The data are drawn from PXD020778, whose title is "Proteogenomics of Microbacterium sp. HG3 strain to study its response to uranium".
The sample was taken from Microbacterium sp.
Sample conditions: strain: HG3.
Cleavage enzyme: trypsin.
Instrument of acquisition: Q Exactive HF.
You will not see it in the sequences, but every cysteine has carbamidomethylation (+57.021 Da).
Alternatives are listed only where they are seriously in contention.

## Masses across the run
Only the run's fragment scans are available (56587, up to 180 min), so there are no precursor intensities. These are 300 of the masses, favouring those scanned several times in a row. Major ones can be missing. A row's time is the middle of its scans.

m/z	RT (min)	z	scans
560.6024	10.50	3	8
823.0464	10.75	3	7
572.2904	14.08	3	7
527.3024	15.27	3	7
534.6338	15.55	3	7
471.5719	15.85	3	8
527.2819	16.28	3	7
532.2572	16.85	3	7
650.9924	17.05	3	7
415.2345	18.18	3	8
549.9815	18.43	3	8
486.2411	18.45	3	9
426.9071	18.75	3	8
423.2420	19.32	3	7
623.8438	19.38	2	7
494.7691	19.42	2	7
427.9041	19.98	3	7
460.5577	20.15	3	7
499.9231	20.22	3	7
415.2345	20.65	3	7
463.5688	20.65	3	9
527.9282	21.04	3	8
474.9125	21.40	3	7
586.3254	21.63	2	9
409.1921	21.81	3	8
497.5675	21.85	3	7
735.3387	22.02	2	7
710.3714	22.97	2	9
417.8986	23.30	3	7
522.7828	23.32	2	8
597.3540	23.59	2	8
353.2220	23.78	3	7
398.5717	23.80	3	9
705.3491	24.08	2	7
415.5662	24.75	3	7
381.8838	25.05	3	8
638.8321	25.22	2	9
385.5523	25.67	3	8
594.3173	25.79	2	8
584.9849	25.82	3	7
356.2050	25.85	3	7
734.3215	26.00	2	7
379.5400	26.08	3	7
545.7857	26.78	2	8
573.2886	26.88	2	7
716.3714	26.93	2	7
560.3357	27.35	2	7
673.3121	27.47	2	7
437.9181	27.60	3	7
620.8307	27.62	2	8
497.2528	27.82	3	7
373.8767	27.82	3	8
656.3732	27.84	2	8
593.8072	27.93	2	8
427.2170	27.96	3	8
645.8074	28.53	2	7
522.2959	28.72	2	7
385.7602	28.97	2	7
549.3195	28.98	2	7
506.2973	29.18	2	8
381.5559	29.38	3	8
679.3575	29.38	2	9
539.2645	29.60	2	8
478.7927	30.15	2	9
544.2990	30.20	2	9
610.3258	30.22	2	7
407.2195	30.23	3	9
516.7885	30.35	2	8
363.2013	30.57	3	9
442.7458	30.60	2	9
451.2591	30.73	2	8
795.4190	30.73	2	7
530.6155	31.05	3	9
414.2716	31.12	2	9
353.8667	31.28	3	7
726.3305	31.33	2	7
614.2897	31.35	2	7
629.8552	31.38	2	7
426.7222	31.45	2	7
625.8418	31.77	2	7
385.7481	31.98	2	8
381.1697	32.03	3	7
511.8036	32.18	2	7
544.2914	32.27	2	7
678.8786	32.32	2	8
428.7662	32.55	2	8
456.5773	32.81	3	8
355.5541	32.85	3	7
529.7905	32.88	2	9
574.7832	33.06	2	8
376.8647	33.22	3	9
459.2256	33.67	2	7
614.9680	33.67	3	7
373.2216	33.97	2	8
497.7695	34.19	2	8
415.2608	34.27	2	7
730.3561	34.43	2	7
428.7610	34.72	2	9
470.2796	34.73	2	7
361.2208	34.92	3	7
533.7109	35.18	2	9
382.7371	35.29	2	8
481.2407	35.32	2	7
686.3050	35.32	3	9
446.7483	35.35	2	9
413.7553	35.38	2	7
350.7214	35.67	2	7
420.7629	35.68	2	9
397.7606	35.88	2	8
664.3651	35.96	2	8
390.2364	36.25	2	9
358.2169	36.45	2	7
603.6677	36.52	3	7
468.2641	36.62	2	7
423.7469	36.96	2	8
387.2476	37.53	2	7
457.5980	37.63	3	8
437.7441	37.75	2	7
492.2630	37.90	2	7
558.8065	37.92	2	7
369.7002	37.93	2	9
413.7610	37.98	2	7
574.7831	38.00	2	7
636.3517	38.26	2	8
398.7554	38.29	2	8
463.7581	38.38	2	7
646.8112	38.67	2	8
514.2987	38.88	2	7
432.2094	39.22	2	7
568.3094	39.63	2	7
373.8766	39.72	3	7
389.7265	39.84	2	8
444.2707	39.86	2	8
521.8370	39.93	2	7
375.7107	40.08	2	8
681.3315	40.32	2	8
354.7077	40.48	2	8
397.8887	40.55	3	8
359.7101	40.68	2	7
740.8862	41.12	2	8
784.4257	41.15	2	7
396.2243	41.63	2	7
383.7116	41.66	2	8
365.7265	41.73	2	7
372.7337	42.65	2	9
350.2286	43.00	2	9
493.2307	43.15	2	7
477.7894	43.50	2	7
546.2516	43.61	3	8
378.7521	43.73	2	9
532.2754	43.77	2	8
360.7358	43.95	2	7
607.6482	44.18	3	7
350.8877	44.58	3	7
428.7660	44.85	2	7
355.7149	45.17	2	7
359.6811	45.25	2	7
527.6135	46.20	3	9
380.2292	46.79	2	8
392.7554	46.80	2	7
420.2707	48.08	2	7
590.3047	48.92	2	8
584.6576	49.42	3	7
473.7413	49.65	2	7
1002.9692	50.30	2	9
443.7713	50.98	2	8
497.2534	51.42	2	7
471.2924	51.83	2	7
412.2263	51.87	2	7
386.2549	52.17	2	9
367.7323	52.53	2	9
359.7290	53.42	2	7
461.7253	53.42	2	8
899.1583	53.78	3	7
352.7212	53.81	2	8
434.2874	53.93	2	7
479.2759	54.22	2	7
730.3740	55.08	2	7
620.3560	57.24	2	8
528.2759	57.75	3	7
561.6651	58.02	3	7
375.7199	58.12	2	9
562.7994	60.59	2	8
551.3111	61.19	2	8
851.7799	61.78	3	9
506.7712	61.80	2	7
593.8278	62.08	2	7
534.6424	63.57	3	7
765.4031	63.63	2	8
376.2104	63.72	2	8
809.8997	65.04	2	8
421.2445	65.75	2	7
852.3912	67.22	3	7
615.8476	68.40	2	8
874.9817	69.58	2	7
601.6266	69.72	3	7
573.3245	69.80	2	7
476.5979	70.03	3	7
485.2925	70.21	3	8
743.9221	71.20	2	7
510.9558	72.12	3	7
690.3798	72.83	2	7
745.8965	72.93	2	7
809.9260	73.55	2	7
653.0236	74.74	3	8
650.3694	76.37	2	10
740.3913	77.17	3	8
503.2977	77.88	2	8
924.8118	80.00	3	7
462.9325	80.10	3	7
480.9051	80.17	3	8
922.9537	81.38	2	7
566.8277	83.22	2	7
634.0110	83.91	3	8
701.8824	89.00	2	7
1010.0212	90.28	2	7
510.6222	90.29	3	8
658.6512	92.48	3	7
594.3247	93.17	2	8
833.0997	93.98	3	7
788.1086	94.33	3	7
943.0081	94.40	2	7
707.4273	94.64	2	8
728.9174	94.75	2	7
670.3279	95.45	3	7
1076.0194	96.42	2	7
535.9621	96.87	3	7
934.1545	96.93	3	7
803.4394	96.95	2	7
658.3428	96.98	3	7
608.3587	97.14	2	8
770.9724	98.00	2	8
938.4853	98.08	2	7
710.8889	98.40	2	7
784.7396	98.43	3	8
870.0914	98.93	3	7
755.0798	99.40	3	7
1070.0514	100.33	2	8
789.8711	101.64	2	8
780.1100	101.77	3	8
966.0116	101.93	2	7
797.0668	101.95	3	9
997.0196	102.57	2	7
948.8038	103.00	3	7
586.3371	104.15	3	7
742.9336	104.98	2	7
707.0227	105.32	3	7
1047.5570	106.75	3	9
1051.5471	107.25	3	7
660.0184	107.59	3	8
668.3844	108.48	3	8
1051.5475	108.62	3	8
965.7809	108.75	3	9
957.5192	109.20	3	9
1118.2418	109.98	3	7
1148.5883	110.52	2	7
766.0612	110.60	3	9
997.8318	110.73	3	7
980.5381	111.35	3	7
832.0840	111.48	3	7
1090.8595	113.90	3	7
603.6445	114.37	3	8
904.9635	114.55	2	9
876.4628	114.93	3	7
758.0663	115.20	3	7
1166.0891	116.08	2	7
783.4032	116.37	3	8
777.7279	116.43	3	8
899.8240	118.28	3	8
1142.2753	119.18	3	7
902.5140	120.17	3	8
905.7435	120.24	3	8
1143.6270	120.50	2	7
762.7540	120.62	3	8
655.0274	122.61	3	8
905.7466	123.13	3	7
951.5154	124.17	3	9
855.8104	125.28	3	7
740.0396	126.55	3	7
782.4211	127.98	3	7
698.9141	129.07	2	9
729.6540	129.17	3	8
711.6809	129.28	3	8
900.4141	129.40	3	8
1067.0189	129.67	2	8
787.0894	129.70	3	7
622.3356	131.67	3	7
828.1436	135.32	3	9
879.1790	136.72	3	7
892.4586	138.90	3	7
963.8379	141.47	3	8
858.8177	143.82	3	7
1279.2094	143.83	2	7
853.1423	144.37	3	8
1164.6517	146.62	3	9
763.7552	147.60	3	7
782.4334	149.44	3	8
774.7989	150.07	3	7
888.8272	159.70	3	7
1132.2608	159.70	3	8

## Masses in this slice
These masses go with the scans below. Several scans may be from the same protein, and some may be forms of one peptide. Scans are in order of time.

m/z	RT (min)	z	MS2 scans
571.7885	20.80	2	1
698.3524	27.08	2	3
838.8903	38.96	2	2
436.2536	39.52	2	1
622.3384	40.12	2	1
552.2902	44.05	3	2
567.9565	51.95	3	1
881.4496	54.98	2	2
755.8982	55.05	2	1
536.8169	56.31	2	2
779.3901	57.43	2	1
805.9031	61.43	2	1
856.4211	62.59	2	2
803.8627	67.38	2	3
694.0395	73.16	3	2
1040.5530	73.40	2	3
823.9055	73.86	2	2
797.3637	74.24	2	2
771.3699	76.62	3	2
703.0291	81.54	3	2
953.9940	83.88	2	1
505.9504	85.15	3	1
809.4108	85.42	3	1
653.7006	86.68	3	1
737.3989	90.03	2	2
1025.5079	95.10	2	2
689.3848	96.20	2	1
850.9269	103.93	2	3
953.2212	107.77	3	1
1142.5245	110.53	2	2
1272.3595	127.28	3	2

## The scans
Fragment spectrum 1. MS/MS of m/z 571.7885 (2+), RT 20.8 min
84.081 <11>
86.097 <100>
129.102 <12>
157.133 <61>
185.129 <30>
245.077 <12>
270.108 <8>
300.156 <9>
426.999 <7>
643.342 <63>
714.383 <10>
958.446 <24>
Candidate sequences:
- LADEAPGDLNK | 90%
Source protein: Aspartate aminotransferase family protein (NMQ05_13265, A0ACD4B3P0, Microbacterium maritypicum)
Peaks accounted for:
- 643.342: y6
- 714.383: y7
- 958.446: y9
- 185.129: b2
- 300.156: b3
- 129.102: y1-H2O
- 157.133: a2
- 245.077: internal DE
- 270.108: internal PGD
- 84.081: immonium K-NH3
- 86.097: immonium L/I

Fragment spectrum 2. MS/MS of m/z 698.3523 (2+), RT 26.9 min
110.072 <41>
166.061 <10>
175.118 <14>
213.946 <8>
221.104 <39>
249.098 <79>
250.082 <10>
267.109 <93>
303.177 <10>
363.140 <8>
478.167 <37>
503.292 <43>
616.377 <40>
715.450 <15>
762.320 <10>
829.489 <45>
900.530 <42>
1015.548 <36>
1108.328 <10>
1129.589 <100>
Candidate sequences:
- EHNDANVISIGAR | 99%
Source protein: Ribose-5-phosphate isomerase (NMQ05_09360, A0ACD4B1J0, Microbacterium maritypicum)
Peaks accounted for:
- 175.118: y1
- 303.177: y3
- 503.292: y5
- 616.377: y6
- 715.450: y7
- 829.489: y8
- 900.530: y9
- 1015.548: y10
- 1129.589: y11
- 267.109: b2
- 249.098: b2-H2O
- 363.140: b3-H2O
- 478.167: b4-H2O
- 762.320: b7-H2O
- 110.072: immonium H

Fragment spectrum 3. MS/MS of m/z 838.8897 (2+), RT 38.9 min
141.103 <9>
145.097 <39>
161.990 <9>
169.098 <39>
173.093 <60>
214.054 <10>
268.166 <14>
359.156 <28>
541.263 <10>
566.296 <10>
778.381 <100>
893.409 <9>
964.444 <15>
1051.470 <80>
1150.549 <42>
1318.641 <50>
Candidate sequences:
- TAADPAVSADPDVEYR | 99%
Peaks accounted for:
- 566.296: y4
- 778.381: y6
- 893.409: y7
- 964.444: y8
- 1051.470: y9
- 1150.549: y10
- 1318.641: y12
- 173.093: b2
- 359.156: b4
- 145.097: a2
- 141.103: internal PA-CO
- 169.098: internal PA
- 268.166: internal PAV
- 541.263: internal PAVSAD

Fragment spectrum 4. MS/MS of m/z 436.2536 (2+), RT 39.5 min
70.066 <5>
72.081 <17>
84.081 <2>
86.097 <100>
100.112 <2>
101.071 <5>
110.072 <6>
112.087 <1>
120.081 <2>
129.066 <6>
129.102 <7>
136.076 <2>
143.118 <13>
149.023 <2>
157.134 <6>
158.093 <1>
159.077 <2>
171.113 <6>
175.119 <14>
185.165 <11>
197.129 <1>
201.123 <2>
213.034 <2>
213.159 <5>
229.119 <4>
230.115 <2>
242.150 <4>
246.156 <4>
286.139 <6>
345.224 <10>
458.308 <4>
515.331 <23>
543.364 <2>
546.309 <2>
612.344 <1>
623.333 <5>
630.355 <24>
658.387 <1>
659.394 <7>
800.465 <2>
Candidate sequences:
- AGLDGIVAR | 99%
Source protein: Dihydroxyacetone kinase subunit L (dhaL, A0AAD3X1Z9, Microbacterium maritypicum)
Peaks accounted for:
- 175.119: y1
- 246.156: y2
- 345.224: y3
- 458.308: y4
- 515.331: y5
- 630.355: y6
- 800.465: y8
- 129.066: b2
- 242.150: b3
- 158.093: y1-NH3
- 612.344: y6-H2O
- 101.071: a2
- 143.118: internal GL-CO
- 171.113: internal GL
- 185.165: internal IV-CO
- 201.123: internal LD-CO
- 213.159: internal IV
- 229.119: internal LD
- 286.139: internal GLD
- 72.081: immonium V
- 86.097: immonium L/I
- 112.087: immonium R-NH3

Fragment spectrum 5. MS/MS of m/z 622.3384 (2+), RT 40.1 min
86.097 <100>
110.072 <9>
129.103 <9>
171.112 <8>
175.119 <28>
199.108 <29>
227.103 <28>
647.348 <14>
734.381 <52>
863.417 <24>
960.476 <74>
Candidate sequences:
- LGLPESGSGSIAR | 99%
Source protein: RDD family protein (F6W70_08970, A0A4Y4B8Q8, Microbacterium maritypicum)
Peaks accounted for:
- 175.119: y1
- 647.348: y7
- 734.381: y8
- 863.417: y9
- 960.476: y10
- 171.112: b2
- 199.108: internal PE-CO
- 227.103: internal PE
- 86.097: immonium L/I

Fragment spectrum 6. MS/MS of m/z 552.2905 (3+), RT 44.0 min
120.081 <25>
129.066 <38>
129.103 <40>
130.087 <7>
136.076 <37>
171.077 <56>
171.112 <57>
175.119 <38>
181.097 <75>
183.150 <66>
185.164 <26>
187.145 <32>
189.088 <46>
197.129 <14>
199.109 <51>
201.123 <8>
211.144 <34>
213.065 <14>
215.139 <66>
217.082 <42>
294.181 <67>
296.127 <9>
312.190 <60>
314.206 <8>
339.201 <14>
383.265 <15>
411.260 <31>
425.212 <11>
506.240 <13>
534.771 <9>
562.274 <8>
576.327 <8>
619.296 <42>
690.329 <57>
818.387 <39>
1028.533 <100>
Candidate sequences:
- TDPTLVPLQAGHSYR | 99%
Peaks accounted for:
- 175.119: y1
- 425.212: y3
- 562.274: y4
- 619.296: y5
- 690.329: y6
- 818.387: y7
- 1028.533: y9
- 217.082: b2
- 296.127: b3-H2O
- 189.088: a2
- 294.181: internal PTL-H2O
- 312.190: internal PTL
- 314.206: internal TLV
- 339.201: internal PLQ
- 411.260: internal PTLV
- 136.076: immonium Y

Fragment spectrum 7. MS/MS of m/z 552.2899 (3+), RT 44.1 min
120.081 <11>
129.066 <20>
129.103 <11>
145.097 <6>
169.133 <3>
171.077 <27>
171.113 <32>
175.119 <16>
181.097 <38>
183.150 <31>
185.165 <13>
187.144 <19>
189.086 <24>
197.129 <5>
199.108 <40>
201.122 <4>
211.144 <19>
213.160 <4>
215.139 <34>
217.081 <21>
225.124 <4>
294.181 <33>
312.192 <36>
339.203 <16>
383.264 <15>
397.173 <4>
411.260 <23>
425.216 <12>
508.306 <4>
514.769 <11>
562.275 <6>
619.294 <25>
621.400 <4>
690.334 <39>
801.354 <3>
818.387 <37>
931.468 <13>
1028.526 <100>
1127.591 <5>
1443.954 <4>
The same precursor as scan 6 and at about the same time. The peaks in common include that scan's b2, y1, y3, y4, y5, y6, y7 and y9.
Candidate sequences:
- TDPTLVPLQAGHSYR | 99%
Peaks accounted for:
- 175.119: y1
- 425.216: y3
- 562.275: y4
- 619.294: y5
- 690.334: y6
- 818.387: y7
- 931.468: y8
- 1028.526: y9
- 514.769: y9++
- 1127.591: y10
- 217.081: b2
- 801.354: y7-NH3
- 397.173: b4-H2O
- 189.086: a2
- 129.066: internal AG
- 169.133: internal VP-CO
- 171.113: internal PT-CO
- 181.097: internal PT-H2O
- 183.150: internal PL-CO
- 185.165: internal LV-CO
- 187.144: internal TL-CO
- 197.129: internal VP
- 199.108: internal PT
- 211.144: internal PL
- 213.160: internal LV
- 215.139: internal TL
- 294.181: internal PTL-H2O
- 312.192: internal PTL
- 339.203: internal PLQ
- 411.260: internal PTLV
- 621.400: internal PTLVPL

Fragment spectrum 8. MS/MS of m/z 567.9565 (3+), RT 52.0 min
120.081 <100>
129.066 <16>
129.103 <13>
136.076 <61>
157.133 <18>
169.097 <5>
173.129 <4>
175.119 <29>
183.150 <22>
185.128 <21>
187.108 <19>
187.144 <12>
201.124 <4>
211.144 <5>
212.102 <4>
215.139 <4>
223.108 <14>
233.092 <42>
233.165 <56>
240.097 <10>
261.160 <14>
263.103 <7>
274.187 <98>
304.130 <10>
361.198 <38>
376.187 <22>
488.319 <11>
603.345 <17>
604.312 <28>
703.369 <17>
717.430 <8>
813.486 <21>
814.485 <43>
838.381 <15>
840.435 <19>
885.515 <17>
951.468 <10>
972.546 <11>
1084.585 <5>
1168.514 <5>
Candidate sequences:
- LFDVSGGSVHVGGTDVR | 90%
Peaks accounted for:
- 175.119: y1
- 274.187: y2
- 604.312: y6
- 703.369: y7
- 840.435: y8
- 261.160: b2
- 376.187: b3
- 233.165: a2
- 169.097: internal VS-H2O
- 187.108: internal VS
- 263.103: internal FD
- 120.081: immonium F

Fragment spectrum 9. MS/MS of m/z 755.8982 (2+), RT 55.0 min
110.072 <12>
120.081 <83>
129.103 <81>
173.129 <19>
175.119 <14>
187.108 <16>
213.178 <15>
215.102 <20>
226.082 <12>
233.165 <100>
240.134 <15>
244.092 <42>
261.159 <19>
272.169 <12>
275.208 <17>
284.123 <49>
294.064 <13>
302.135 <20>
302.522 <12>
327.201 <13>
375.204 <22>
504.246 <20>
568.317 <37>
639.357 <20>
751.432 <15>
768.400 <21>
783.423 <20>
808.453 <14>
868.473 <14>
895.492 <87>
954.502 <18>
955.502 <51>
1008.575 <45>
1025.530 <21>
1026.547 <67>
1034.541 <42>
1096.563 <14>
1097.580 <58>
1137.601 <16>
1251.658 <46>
Candidate sequences:
- DVSLAASVEAPAGAPR | 99%
Peaks accounted for:
- 175.119: y1
- 272.169: y2
- 568.317: y6
- 639.357: y7
- 768.400: y8
- 954.502: y10
- 1025.530: y11
- 1096.563: y12
- 215.102: b2
- 302.135: b3
- 284.123: b3-H2O
- 187.108: a2
- 240.134: internal APA

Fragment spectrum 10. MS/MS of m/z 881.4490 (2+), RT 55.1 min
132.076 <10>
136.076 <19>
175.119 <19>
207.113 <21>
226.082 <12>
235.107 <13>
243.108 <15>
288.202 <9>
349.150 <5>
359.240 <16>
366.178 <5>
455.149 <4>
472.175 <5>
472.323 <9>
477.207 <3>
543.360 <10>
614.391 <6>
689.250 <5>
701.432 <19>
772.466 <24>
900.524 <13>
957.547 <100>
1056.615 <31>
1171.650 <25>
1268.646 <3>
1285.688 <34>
Candidate sequences:
- AYNQNDVGQASAALALR | 99%
Peaks accounted for:
- 175.119: y1
- 288.202: y2
- 359.240: y3
- 472.323: y4
- 543.360: y5
- 701.432: y7
- 772.466: y8
- 900.524: y9
- 957.547: y10
- 1056.615: y11
- 1171.650: y12
- 1285.688: y13
- 235.107: b2
- 349.150: b3
- 477.207: b4
- 1268.646: y13-NH3
- 689.250: b6-NH3
- 207.113: a2
- 243.108: internal NQ
- 472.175: internal NQND
- 136.076: immonium Y

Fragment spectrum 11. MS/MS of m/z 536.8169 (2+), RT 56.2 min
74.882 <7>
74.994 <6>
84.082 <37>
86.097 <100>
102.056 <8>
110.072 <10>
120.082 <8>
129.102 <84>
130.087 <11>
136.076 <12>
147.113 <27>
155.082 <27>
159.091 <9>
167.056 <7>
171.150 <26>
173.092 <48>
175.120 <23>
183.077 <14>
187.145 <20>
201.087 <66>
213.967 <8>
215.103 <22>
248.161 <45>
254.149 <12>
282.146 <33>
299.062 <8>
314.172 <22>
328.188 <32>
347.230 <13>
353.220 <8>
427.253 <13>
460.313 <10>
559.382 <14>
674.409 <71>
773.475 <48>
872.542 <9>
Candidate sequences:
- EAVVDVLVTK | 99%
Source protein: tRNA N6-adenosine threonylcarbamoyltransferase (tsaD, A0A4Y4B9K2, Microbacterium maritypicum)
Peaks accounted for:
- 147.113: y1
- 248.161: y2
- 347.230: y3
- 460.313: y4
- 559.382: y5
- 674.409: y6
- 773.475: y7
- 872.542: y8
- 201.087: b2
- 129.102: y1-H2O
- 130.087: y1-NH3
- 183.077: b2-H2O
- 282.146: b3-H2O
- 102.056: a1
- 173.092: a2
- 215.103: internal VD
- 314.172: internal VVD
- 328.188: internal DVL
- 427.253: internal VDVL
- 84.082: immonium K-NH3
- 86.097: immonium L/I

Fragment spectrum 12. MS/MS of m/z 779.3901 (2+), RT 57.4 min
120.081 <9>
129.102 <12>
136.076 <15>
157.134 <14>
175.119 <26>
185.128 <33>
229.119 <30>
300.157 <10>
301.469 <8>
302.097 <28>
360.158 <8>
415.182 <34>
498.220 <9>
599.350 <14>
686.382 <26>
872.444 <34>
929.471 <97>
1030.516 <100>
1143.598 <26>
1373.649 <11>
Candidate sequences:
- IADDLTGGESPDVLR | 99%
Peaks accounted for:
- 175.119: y1
- 599.350: y5
- 686.382: y6
- 872.444: y8
- 929.471: y9
- 1030.516: y10
- 1143.598: y11
- 1373.649: y13
- 185.128: b2
- 300.157: b3
- 415.182: b4
- 157.134: a2
- 229.119: internal DL
- 302.097: internal ADD

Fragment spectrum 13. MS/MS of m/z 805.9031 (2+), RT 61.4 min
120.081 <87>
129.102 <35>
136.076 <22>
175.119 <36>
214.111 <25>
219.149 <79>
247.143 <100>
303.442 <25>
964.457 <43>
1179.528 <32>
Candidate sequences:
- VFLATNSAWGESATR as its M+1 isotope | 80%
- none of these | 20%
Peaks accounted for:
- 175.119: y1
- 964.457: y9
- 1179.528: y11
- 247.143: b2
- 219.149: a2
- 120.081: immonium F

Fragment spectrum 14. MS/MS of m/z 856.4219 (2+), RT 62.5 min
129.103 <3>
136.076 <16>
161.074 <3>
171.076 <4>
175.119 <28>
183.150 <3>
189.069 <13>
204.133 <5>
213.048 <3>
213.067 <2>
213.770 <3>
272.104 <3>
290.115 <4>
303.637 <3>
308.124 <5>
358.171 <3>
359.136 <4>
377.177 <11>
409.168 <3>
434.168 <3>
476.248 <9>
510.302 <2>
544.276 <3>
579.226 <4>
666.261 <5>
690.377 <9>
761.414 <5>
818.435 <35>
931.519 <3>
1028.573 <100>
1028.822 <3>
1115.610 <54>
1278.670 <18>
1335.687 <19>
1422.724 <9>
Candidate sequences:
- GMTSGYSPIGATIVSDR | 99%
Source protein: Aspartate aminotransferase family protein (NMQ05_13265, A0ACD4B3P0, Microbacterium maritypicum)
Peaks accounted for:
- 175.119: y1
- 377.177: y3
- 476.248: y4
- 690.377: y6
- 761.414: y7
- 818.435: y8
- 931.519: y9
- 1028.573: y10
- 1115.610: y11
- 1278.670: y12
- 1422.724: y14
- 189.069: b2
- 290.115: b3
- 434.168: b5
- 272.104: b3-H2O
- 359.136: b4-H2O
- 579.226: b6-H2O
- 666.261: b7-H2O
- 161.074: a2
- 308.124: internal SGY
- 136.076: immonium Y

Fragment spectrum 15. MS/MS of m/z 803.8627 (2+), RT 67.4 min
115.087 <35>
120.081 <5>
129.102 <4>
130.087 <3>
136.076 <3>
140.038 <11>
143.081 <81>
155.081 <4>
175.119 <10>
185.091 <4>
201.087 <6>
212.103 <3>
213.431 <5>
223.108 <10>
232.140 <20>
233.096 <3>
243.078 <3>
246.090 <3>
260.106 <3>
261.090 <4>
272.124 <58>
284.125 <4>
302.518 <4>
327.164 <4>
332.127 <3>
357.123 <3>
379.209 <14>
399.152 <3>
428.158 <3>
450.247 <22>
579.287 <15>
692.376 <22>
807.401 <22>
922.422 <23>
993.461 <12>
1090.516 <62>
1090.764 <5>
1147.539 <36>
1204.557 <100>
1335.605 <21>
Candidate sequences:
- AAEMGGPADDLEAFGR | 99%
Source protein: Aspartate aminotransferase family protein (NMQ05_13265, A0ACD4B3P0, Microbacterium maritypicum)
Peaks accounted for:
- 175.119: y1
- 232.140: y2
- 379.209: y3
- 450.247: y4
- 579.287: y5
- 692.376: y6
- 807.401: y7
- 922.422: y8
- 993.461: y9
- 1090.516: y10
- 1147.539: y11
- 1204.557: y12
- 1335.605: y13
- 143.081: b2
- 272.124: b3
- 115.087: a2
- 155.081: internal GP
- 201.087: internal AE
- 212.103: internal GGP
- 233.096: internal EM-CO
- 243.078: internal EM-H2O
- 246.090: internal MGG
- 261.090: internal EM
- 284.125: internal PAD
- 332.127: internal AEM
- 399.152: internal PADD
- 120.081: immonium F

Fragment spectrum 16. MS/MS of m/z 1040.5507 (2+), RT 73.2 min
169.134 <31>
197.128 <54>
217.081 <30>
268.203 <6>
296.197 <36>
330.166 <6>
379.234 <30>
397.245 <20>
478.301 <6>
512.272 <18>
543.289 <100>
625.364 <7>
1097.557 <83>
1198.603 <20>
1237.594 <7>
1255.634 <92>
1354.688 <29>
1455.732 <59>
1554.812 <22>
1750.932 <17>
Candidate sequences:
- SEIPVVTVGTPSIAADPEAAR | 90%
Peaks accounted for:
- 543.289: y5
- 1097.557: y11
- 1198.603: y12
- 1255.634: y13
- 1354.688: y14
- 1455.732: y15
- 1554.812: y16
- 1750.932: y18
- 217.081: b2
- 330.166: b3
- 169.134: internal PV-CO
- 197.128: internal PV
- 296.197: internal PVV
- 397.245: internal PVVT

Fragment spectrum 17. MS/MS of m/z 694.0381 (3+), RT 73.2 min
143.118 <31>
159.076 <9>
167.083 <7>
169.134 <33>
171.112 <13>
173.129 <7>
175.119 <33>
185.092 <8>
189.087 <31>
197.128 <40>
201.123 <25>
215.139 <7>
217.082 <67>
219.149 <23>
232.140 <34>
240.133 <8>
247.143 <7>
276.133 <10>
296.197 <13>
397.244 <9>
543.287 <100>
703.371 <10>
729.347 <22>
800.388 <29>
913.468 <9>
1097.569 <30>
The same neutral mass as scan 16, at another charge and at about the same time. The peaks in common include that scan's b2, y5 and y11.
Candidate sequences:
- SEIPVVTVGTPSIAADPEAAR | 90%
Peaks accounted for:
- 175.119: y1
- 543.287: y5
- 729.347: y7
- 800.388: y8
- 913.468: y9
- 1097.569: y11
- 217.082: b2
- 189.087: a2
- 159.076: internal GT
- 167.083: internal PS-H2O
- 169.134: internal PV-CO
- 173.129: internal VT-CO
- 185.092: internal PS
- 197.128: internal PV
- 201.123: internal VT
- 296.197: internal PVV
- 397.244: internal PVVT

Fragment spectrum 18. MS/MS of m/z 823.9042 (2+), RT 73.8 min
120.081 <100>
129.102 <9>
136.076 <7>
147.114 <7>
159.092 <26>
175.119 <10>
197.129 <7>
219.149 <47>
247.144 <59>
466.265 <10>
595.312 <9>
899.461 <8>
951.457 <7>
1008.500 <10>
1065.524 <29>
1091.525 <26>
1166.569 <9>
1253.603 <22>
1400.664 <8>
Candidate sequences:
- VFFSTGGGEAVETAFK | 99%
Source protein: Aspartate aminotransferase family protein (NMQ05_13265, A0ACD4B3P0, Microbacterium maritypicum)
Peaks accounted for:
- 147.114: y1
- 466.265: y4
- 595.312: y5
- 1008.500: y10
- 1065.524: y11
- 1166.569: y12
- 1253.603: y13
- 1400.664: y14
- 247.144: b2
- 129.102: y1-H2O
- 219.149: a2
- 120.081: immonium F

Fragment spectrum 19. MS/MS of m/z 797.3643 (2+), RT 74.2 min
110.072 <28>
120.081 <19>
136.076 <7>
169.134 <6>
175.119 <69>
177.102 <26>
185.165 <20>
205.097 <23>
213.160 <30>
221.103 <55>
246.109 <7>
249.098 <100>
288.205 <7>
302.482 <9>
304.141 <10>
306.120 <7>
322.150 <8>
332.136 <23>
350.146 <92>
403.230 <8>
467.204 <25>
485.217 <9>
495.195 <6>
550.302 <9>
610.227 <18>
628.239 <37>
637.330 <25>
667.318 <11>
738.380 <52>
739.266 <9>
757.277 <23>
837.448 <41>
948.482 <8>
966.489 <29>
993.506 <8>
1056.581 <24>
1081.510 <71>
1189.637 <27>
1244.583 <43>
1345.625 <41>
Candidate sequences:
- [-17.0265]-QHTYDEVTSFIDR | 99%
Source protein: Ribose-5-phosphate isomerase (NMQ05_09360, A0ACD4B1J0, Microbacterium maritypicum)
Peaks accounted for:
- 175.119: y1
- 403.230: y3
- 550.302: y4
- 637.330: y5
- 738.380: y6
- 837.448: y7
- 966.489: y8
- 1081.510: y9
- 1244.583: y10
- 1345.625: y11
- 249.098: b2
- 350.146: b3
- 628.239: b5
- 757.277: b6
- 948.482: y8-H2O
- 332.136: b3-H2O
- 495.195: b4-H2O
- 610.227: b5-H2O
- 739.266: b6-H2O
- 221.103: a2
- 322.150: a3
- 110.072: immonium H
- 120.081: immonium F
- 136.076: immonium Y

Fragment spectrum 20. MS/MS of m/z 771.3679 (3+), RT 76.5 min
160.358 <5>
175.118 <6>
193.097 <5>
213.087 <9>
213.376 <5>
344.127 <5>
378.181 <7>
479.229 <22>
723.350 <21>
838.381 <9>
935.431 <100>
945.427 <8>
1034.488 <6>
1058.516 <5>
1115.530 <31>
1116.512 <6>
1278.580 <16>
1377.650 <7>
Candidate sequences:
- LGHTFACTGLGYVPDMITCAK | 90%
Source protein: Aspartate aminotransferase family protein (NMQ05_13265, A0ACD4B3P0, Microbacterium maritypicum)
Peaks accounted for:
- 378.181: y3
- 479.229: y4
- 723.350: y6
- 838.381: y7
- 935.431: y8
- 1034.488: y9
- 945.427: b9
- 1058.516: b10
- 1115.530: b11
- 1278.580: b12
- 1377.650: b13
- 213.087: internal PD
- 344.127: internal PDM

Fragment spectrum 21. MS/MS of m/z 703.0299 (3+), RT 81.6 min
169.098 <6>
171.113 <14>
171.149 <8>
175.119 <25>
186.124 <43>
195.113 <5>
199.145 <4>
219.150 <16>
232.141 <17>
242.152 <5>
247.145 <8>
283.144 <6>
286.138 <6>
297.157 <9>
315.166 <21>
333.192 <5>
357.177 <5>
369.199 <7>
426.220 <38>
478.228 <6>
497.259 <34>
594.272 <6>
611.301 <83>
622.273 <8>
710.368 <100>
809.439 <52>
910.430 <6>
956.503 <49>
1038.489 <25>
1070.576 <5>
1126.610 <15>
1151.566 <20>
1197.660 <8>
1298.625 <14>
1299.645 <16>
Candidate sequences:
- GKEYFDGLAGLFVVNAGHGR | 99%
Source protein: Aspartate aminotransferase family protein (NMQ05_13265, A0ACD4B3P0, Microbacterium maritypicum)
Peaks accounted for:
- 175.119: y1
- 232.141: y2
- 369.199: y3
- 426.220: y4
- 497.259: y5
- 611.301: y6
- 710.368: y7
- 809.439: y8
- 956.503: y9
- 1126.610: y11
- 1197.660: y12
- 186.124: b2
- 315.166: b3
- 478.228: b4
- 910.430: b8
- 1038.489: b10
- 1151.566: b11
- 1298.625: b12
- 594.272: y6-NH3
- 169.098: b2-NH3
- 297.157: b3-H2O
- 171.113: internal GL
- 171.149: internal VV-CO
- 199.145: internal VV
- 219.150: internal FV-CO
- 242.152: internal GLA
- 247.145: internal FV
- 286.138: internal DGL
- 357.177: internal DGLA

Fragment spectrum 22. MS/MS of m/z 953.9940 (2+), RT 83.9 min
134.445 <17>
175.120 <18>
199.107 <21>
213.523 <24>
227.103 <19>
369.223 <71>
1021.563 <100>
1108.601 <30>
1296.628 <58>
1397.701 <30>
Candidate sequences:
- LGLPETGMSPAWAGVAPPR | 90%
Peaks accounted for:
- 175.120: y1
- 369.223: y3
- 1021.563: y10
- 1108.601: y11
- 1296.628: y13
- 1397.701: y14
- 199.107: internal PE-CO
- 227.103: internal PE

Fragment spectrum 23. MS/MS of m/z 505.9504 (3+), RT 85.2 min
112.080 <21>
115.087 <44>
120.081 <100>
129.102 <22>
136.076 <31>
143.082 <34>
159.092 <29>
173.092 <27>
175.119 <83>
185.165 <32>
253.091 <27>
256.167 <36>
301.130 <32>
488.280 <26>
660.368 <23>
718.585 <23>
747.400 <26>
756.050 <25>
Candidate sequences:
- AALVWNLSTAELAR as its M+1 isotope | 65%
- AALVWNISTAELAR as its M+1 isotope | 25%
I/L variants: identical fragment masses.
Source protein: Ribose-5-phosphate isomerase (NMQ05_09360, A0ACD4B1J0, Microbacterium maritypicum)
Peaks accounted for, assuming the first:
- 175.119: y1
- 488.280: y4
- 660.368: y6
- 747.400: y7
- 143.082: b2
- 256.167: b3
- 115.087: a2
- 173.092: internal TA
- 301.130: internal WN
- 159.092: immonium W

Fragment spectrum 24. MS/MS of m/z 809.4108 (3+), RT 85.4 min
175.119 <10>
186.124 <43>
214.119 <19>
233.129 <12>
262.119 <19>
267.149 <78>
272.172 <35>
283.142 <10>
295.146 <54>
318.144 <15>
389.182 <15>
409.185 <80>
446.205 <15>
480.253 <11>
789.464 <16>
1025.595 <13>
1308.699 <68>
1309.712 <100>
Candidate sequences: no reliable match

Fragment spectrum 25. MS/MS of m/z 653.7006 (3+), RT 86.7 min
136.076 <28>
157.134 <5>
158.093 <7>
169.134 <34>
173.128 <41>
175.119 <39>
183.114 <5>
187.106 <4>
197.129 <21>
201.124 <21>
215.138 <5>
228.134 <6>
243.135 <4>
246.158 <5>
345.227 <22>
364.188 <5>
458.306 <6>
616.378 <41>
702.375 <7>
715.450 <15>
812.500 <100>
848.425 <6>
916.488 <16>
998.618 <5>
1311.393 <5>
Candidate sequences:
- TVYLQDGALSVPVGATLVR | 90%
Peaks accounted for:
- 175.119: y1
- 616.378: y6
- 715.450: y7
- 812.500: y8
- 201.124: b2
- 364.188: b3
- 848.425: b8
- 158.093: y1-NH3
- 183.114: b2-H2O
- 173.128: a2
- 169.134: internal VP-CO
- 197.129: internal VP
- 215.138: internal TL
- 228.134: internal VGA
- 136.076: immonium Y

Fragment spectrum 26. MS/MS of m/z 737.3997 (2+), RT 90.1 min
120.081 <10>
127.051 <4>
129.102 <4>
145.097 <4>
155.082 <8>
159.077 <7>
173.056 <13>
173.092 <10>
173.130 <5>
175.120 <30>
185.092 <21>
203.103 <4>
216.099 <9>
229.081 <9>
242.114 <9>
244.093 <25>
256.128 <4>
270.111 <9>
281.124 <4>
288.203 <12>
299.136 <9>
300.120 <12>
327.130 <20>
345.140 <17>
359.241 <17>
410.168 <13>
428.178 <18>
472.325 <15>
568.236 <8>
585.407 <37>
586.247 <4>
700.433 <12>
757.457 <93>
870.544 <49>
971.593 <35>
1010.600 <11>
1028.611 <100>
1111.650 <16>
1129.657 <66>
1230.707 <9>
Candidate sequences:
- GDATTGTLGDILALR | 99%
Source protein: Fumarylacetoacetate hydrolase family protein (PWF71_04960, A0AAJ5VD74, Microbacterium maritypicum)
Peaks accounted for:
- 175.120: y1
- 288.203: y2
- 359.241: y3
- 472.325: y4
- 585.407: y5
- 700.433: y6
- 757.457: y7
- 870.544: y8
- 971.593: y9
- 1028.611: y10
- 1129.657: y11
- 1230.707: y12
- 173.056: b2
- 244.093: b3
- 345.140: b4
- 1010.600: y10-H2O
- 1111.650: y11-H2O
- 327.130: b4-H2O
- 428.178: b5-H2O
- 586.247: b7-H2O
- 216.099: a3
- 145.097: internal AT-CO
- 155.082: internal AT-H2O
- 159.077: internal TG
- 173.092: internal AT
- 185.092: internal TT-H2O
- 203.103: internal TT

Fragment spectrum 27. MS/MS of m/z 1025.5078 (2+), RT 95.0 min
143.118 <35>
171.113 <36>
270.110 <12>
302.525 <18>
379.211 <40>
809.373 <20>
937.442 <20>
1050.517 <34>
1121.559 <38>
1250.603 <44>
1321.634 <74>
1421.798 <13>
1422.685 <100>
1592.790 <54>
Candidate sequences:
- AVESAGLTAEAIQTVDDFGR | 99%
Peaks accounted for:
- 379.211: y3
- 809.373: y7
- 937.442: y8
- 1050.517: y9
- 1121.559: y10
- 1250.603: y11
- 1321.634: y12
- 1422.685: y13
- 1592.790: y15
- 171.113: b2
- 143.118: a2

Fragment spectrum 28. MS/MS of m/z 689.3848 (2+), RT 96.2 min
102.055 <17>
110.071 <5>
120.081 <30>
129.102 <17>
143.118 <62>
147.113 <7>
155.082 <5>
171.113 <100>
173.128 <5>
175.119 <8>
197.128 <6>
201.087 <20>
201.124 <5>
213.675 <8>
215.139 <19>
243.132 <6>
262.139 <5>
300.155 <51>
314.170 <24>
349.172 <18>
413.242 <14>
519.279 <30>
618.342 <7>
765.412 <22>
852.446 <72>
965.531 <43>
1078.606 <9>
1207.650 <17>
Candidate sequences:
- VAELLSFVGLSDK | 99%
Source protein: a variant or close relative of Methionine ABC transporter ATP-binding protein (metN, A0A4Y4B6M6, Microbacterium maritypicum)
Peaks accounted for:
- 147.113: y1
- 262.139: y2
- 349.172: y3
- 519.279: y5
- 618.342: y6
- 765.412: y7
- 852.446: y8
- 965.531: y9
- 1078.606: y10
- 1207.650: y11
- 171.113: b2
- 300.155: b3
- 413.242: b4
- 129.102: y1-H2O
- 143.118: a2
- 173.128: internal LS-CO
- 201.087: internal AE
- 201.124: internal LS
- 215.139: internal EL-CO
- 243.132: internal EL
- 314.170: internal AEL
- 102.055: immonium E
- 120.081: immonium F

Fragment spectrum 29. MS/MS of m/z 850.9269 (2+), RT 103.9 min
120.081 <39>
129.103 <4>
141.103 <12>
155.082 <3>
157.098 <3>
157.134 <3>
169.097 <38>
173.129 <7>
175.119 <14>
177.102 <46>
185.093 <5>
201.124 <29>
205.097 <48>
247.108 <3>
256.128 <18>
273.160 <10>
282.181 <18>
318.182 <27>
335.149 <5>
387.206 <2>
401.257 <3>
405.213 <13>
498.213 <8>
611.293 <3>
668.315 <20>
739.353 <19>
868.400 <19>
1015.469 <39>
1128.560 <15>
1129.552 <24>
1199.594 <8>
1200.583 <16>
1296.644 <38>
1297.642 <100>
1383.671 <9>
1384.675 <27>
Candidate sequences:
- GFLSPALFEAGLYCR | 99%
Source protein: Aspartate aminotransferase family protein (NMQ05_13265, A0ACD4B3P0, Microbacterium maritypicum)
Peaks accounted for:
- 175.119: y1
- 335.149: y2
- 498.213: y3
- 611.293: y4
- 668.315: y5
- 739.353: y6
- 868.400: y7
- 1015.469: y8
- 1128.560: y9
- 1199.594: y10
- 1296.644: y11
- 1383.671: y12
- 205.097: b2
- 318.182: b3
- 405.213: b4
- 387.206: b4-H2O
- 177.102: a2
- 141.103: internal PA-CO
- 157.098: internal SP-CO
- 169.097: internal PA
- 173.129: internal LS-CO
- 185.093: internal SP
- 201.124: internal LS
- 256.128: internal SPA
- 282.181: internal PAL
- 120.081: immonium F

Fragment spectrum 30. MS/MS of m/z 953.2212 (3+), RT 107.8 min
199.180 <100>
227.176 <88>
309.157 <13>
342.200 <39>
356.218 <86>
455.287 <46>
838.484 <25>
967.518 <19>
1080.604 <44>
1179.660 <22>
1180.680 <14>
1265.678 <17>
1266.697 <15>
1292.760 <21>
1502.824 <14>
Candidate sequences:
- LLEVLNGLVDKGNTVIVIEHNLDVIK | 90%
Peaks accounted for:
- 838.484: y7
- 967.518: y8
- 1080.604: y9
- 1292.760: y11
- 227.176: b2
- 356.218: b3
- 455.287: b4
- 199.180: a2
- 342.200: internal LEV

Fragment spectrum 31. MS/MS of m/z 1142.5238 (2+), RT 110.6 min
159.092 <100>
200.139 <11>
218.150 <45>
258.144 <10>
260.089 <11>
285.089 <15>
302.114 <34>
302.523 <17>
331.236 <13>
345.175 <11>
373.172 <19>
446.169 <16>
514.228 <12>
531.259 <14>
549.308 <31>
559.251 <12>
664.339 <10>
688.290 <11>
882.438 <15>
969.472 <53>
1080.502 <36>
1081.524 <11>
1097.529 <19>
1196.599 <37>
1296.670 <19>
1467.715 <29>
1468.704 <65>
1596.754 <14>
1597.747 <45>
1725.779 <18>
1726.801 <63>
Candidate sequences:
- WDSGIEEGDVVQSAFDSMIAK | 99%
Peaks accounted for:
- 218.150: y2
- 331.236: y3
- 549.308: y5
- 664.339: y6
- 882.438: y8
- 969.472: y9
- 1097.529: y10
- 1196.599: y11
- 1467.715: y14
- 1596.754: y15
- 302.114: b2
- 446.169: b4
- 559.251: b5
- 688.290: b6
- 200.139: y2-H2O
- 1080.502: y10-NH3
- 531.259: a5
- 258.144: internal SGI
- 260.089: internal DSG
- 373.172: internal DSGI
- 159.092: immonium W

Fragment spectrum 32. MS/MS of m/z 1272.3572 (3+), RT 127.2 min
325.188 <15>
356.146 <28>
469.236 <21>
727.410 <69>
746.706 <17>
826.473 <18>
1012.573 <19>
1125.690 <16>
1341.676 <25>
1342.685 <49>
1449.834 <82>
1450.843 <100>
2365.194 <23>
Candidate sequences:
- RDWLLESGAELAPEELIIADAAPVQISVVPAAIAER as its M+2 isotope | 60%
- none of these | 40%
Peaks accounted for:
- 727.410: y7
- 826.473: y8
- 1012.573: y10
- 1449.834: y14
- 1341.676: b12
- 325.188: internal PVQ
- 356.146: internal PEE
- 1342.685: b12 isotope
- 1450.843: y14 isotope

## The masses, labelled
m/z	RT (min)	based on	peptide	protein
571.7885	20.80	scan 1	LADEAPGDLNK	Aspartate aminotransferase family protein (A0ACD4B3P0)
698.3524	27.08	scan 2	EHNDANVISIGAR	Ribose-5-phosphate isomerase (A0ACD4B1J0)
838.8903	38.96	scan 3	TAADPAVSADPDVEYR	-
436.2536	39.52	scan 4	AGLDGIVAR	dhaL
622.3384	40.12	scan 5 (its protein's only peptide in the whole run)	LGLPESGSGSIAR	RDD family protein (A0A4Y4B8Q8) (rests on one peptide)
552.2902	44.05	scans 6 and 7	TDPTLVPLQAGHSYR	-
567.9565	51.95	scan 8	LFDVSGGSVHVGGTDVR	-
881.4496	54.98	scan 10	AYNQNDVGQASAALALR	-
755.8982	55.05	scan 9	DVSLAASVEAPAGAPR	-
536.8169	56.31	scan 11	EAVVDVLVTK	tsaD
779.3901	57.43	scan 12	IADDLTGGESPDVLR	-
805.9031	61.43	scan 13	VFLATNSAWGESATR as its M+1 isotope (uncertain)	-
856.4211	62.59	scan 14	GMTSGYSPIGATIVSDR	Aspartate aminotransferase family protein (A0ACD4B3P0)
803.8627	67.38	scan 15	AAEMGGPADDLEAFGR	Aspartate aminotransferase family protein (A0ACD4B3P0)
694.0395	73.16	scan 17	SEIPVVTVGTPSIAADPEAAR	-
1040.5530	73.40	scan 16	SEIPVVTVGTPSIAADPEAAR	-
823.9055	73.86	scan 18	VFFSTGGGEAVETAFK	Aspartate aminotransferase family protein (A0ACD4B3P0)
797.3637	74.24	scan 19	[-17.0265]-QHTYDEVTSFIDR	Ribose-5-phosphate isomerase (A0ACD4B1J0)
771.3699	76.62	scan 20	LGHTFACTGLGYVPDMITCAK	Aspartate aminotransferase family protein (A0ACD4B3P0)
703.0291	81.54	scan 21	GKEYFDGLAGLFVVNAGHGR	Aspartate aminotransferase family protein (A0ACD4B3P0)
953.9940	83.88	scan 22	LGLPETGMSPAWAGVAPPR	-
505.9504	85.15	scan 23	AALVWNLSTAELAR as its M+1 isotope (I or L uncertain)	Ribose-5-phosphate isomerase (A0ACD4B1J0)
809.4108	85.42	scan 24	unassigned	-
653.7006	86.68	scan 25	TVYLQDGALSVPVGATLVR	-
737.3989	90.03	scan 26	GDATTGTLGDILALR	Fumarylacetoacetate hydrolase family protein (A0AAJ5VD74)
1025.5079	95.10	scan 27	AVESAGLTAEAIQTVDDFGR	-
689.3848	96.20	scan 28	VAELLSFVGLSDK	a variant or close relative of metN
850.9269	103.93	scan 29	GFLSPALFEAGLYCR	Aspartate aminotransferase family protein (A0ACD4B3P0)
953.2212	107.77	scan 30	LLEVLNGLVDKGNTVIVIEHNLDVIK	-
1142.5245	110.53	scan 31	WDSGIEEGDVVQSAFDSMIAK	-
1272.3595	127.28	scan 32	RDWLLESGAELAPEELIIADAAPVQISVVPAAIAER as its M+2 isotope (uncertain)	-

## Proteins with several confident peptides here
- Scans 1, 14, 15, 18, 20, 21 and 29: 7 peptides of Aspartate aminotransferase family protein (NMQ05_13265, A0ACD4B3P0, Microbacterium maritypicum). These scans cover residues 52-71, 105-131, 193-208, 274-311 and 410-424 of its 464 residues.
- Scans 2, 19 and 23: 3 peptides of Ribose-5-phosphate isomerase (NMQ05_09360, A0ACD4B1J0, Microbacterium maritypicum). These scans cover residues 88-127 of its 161 residues.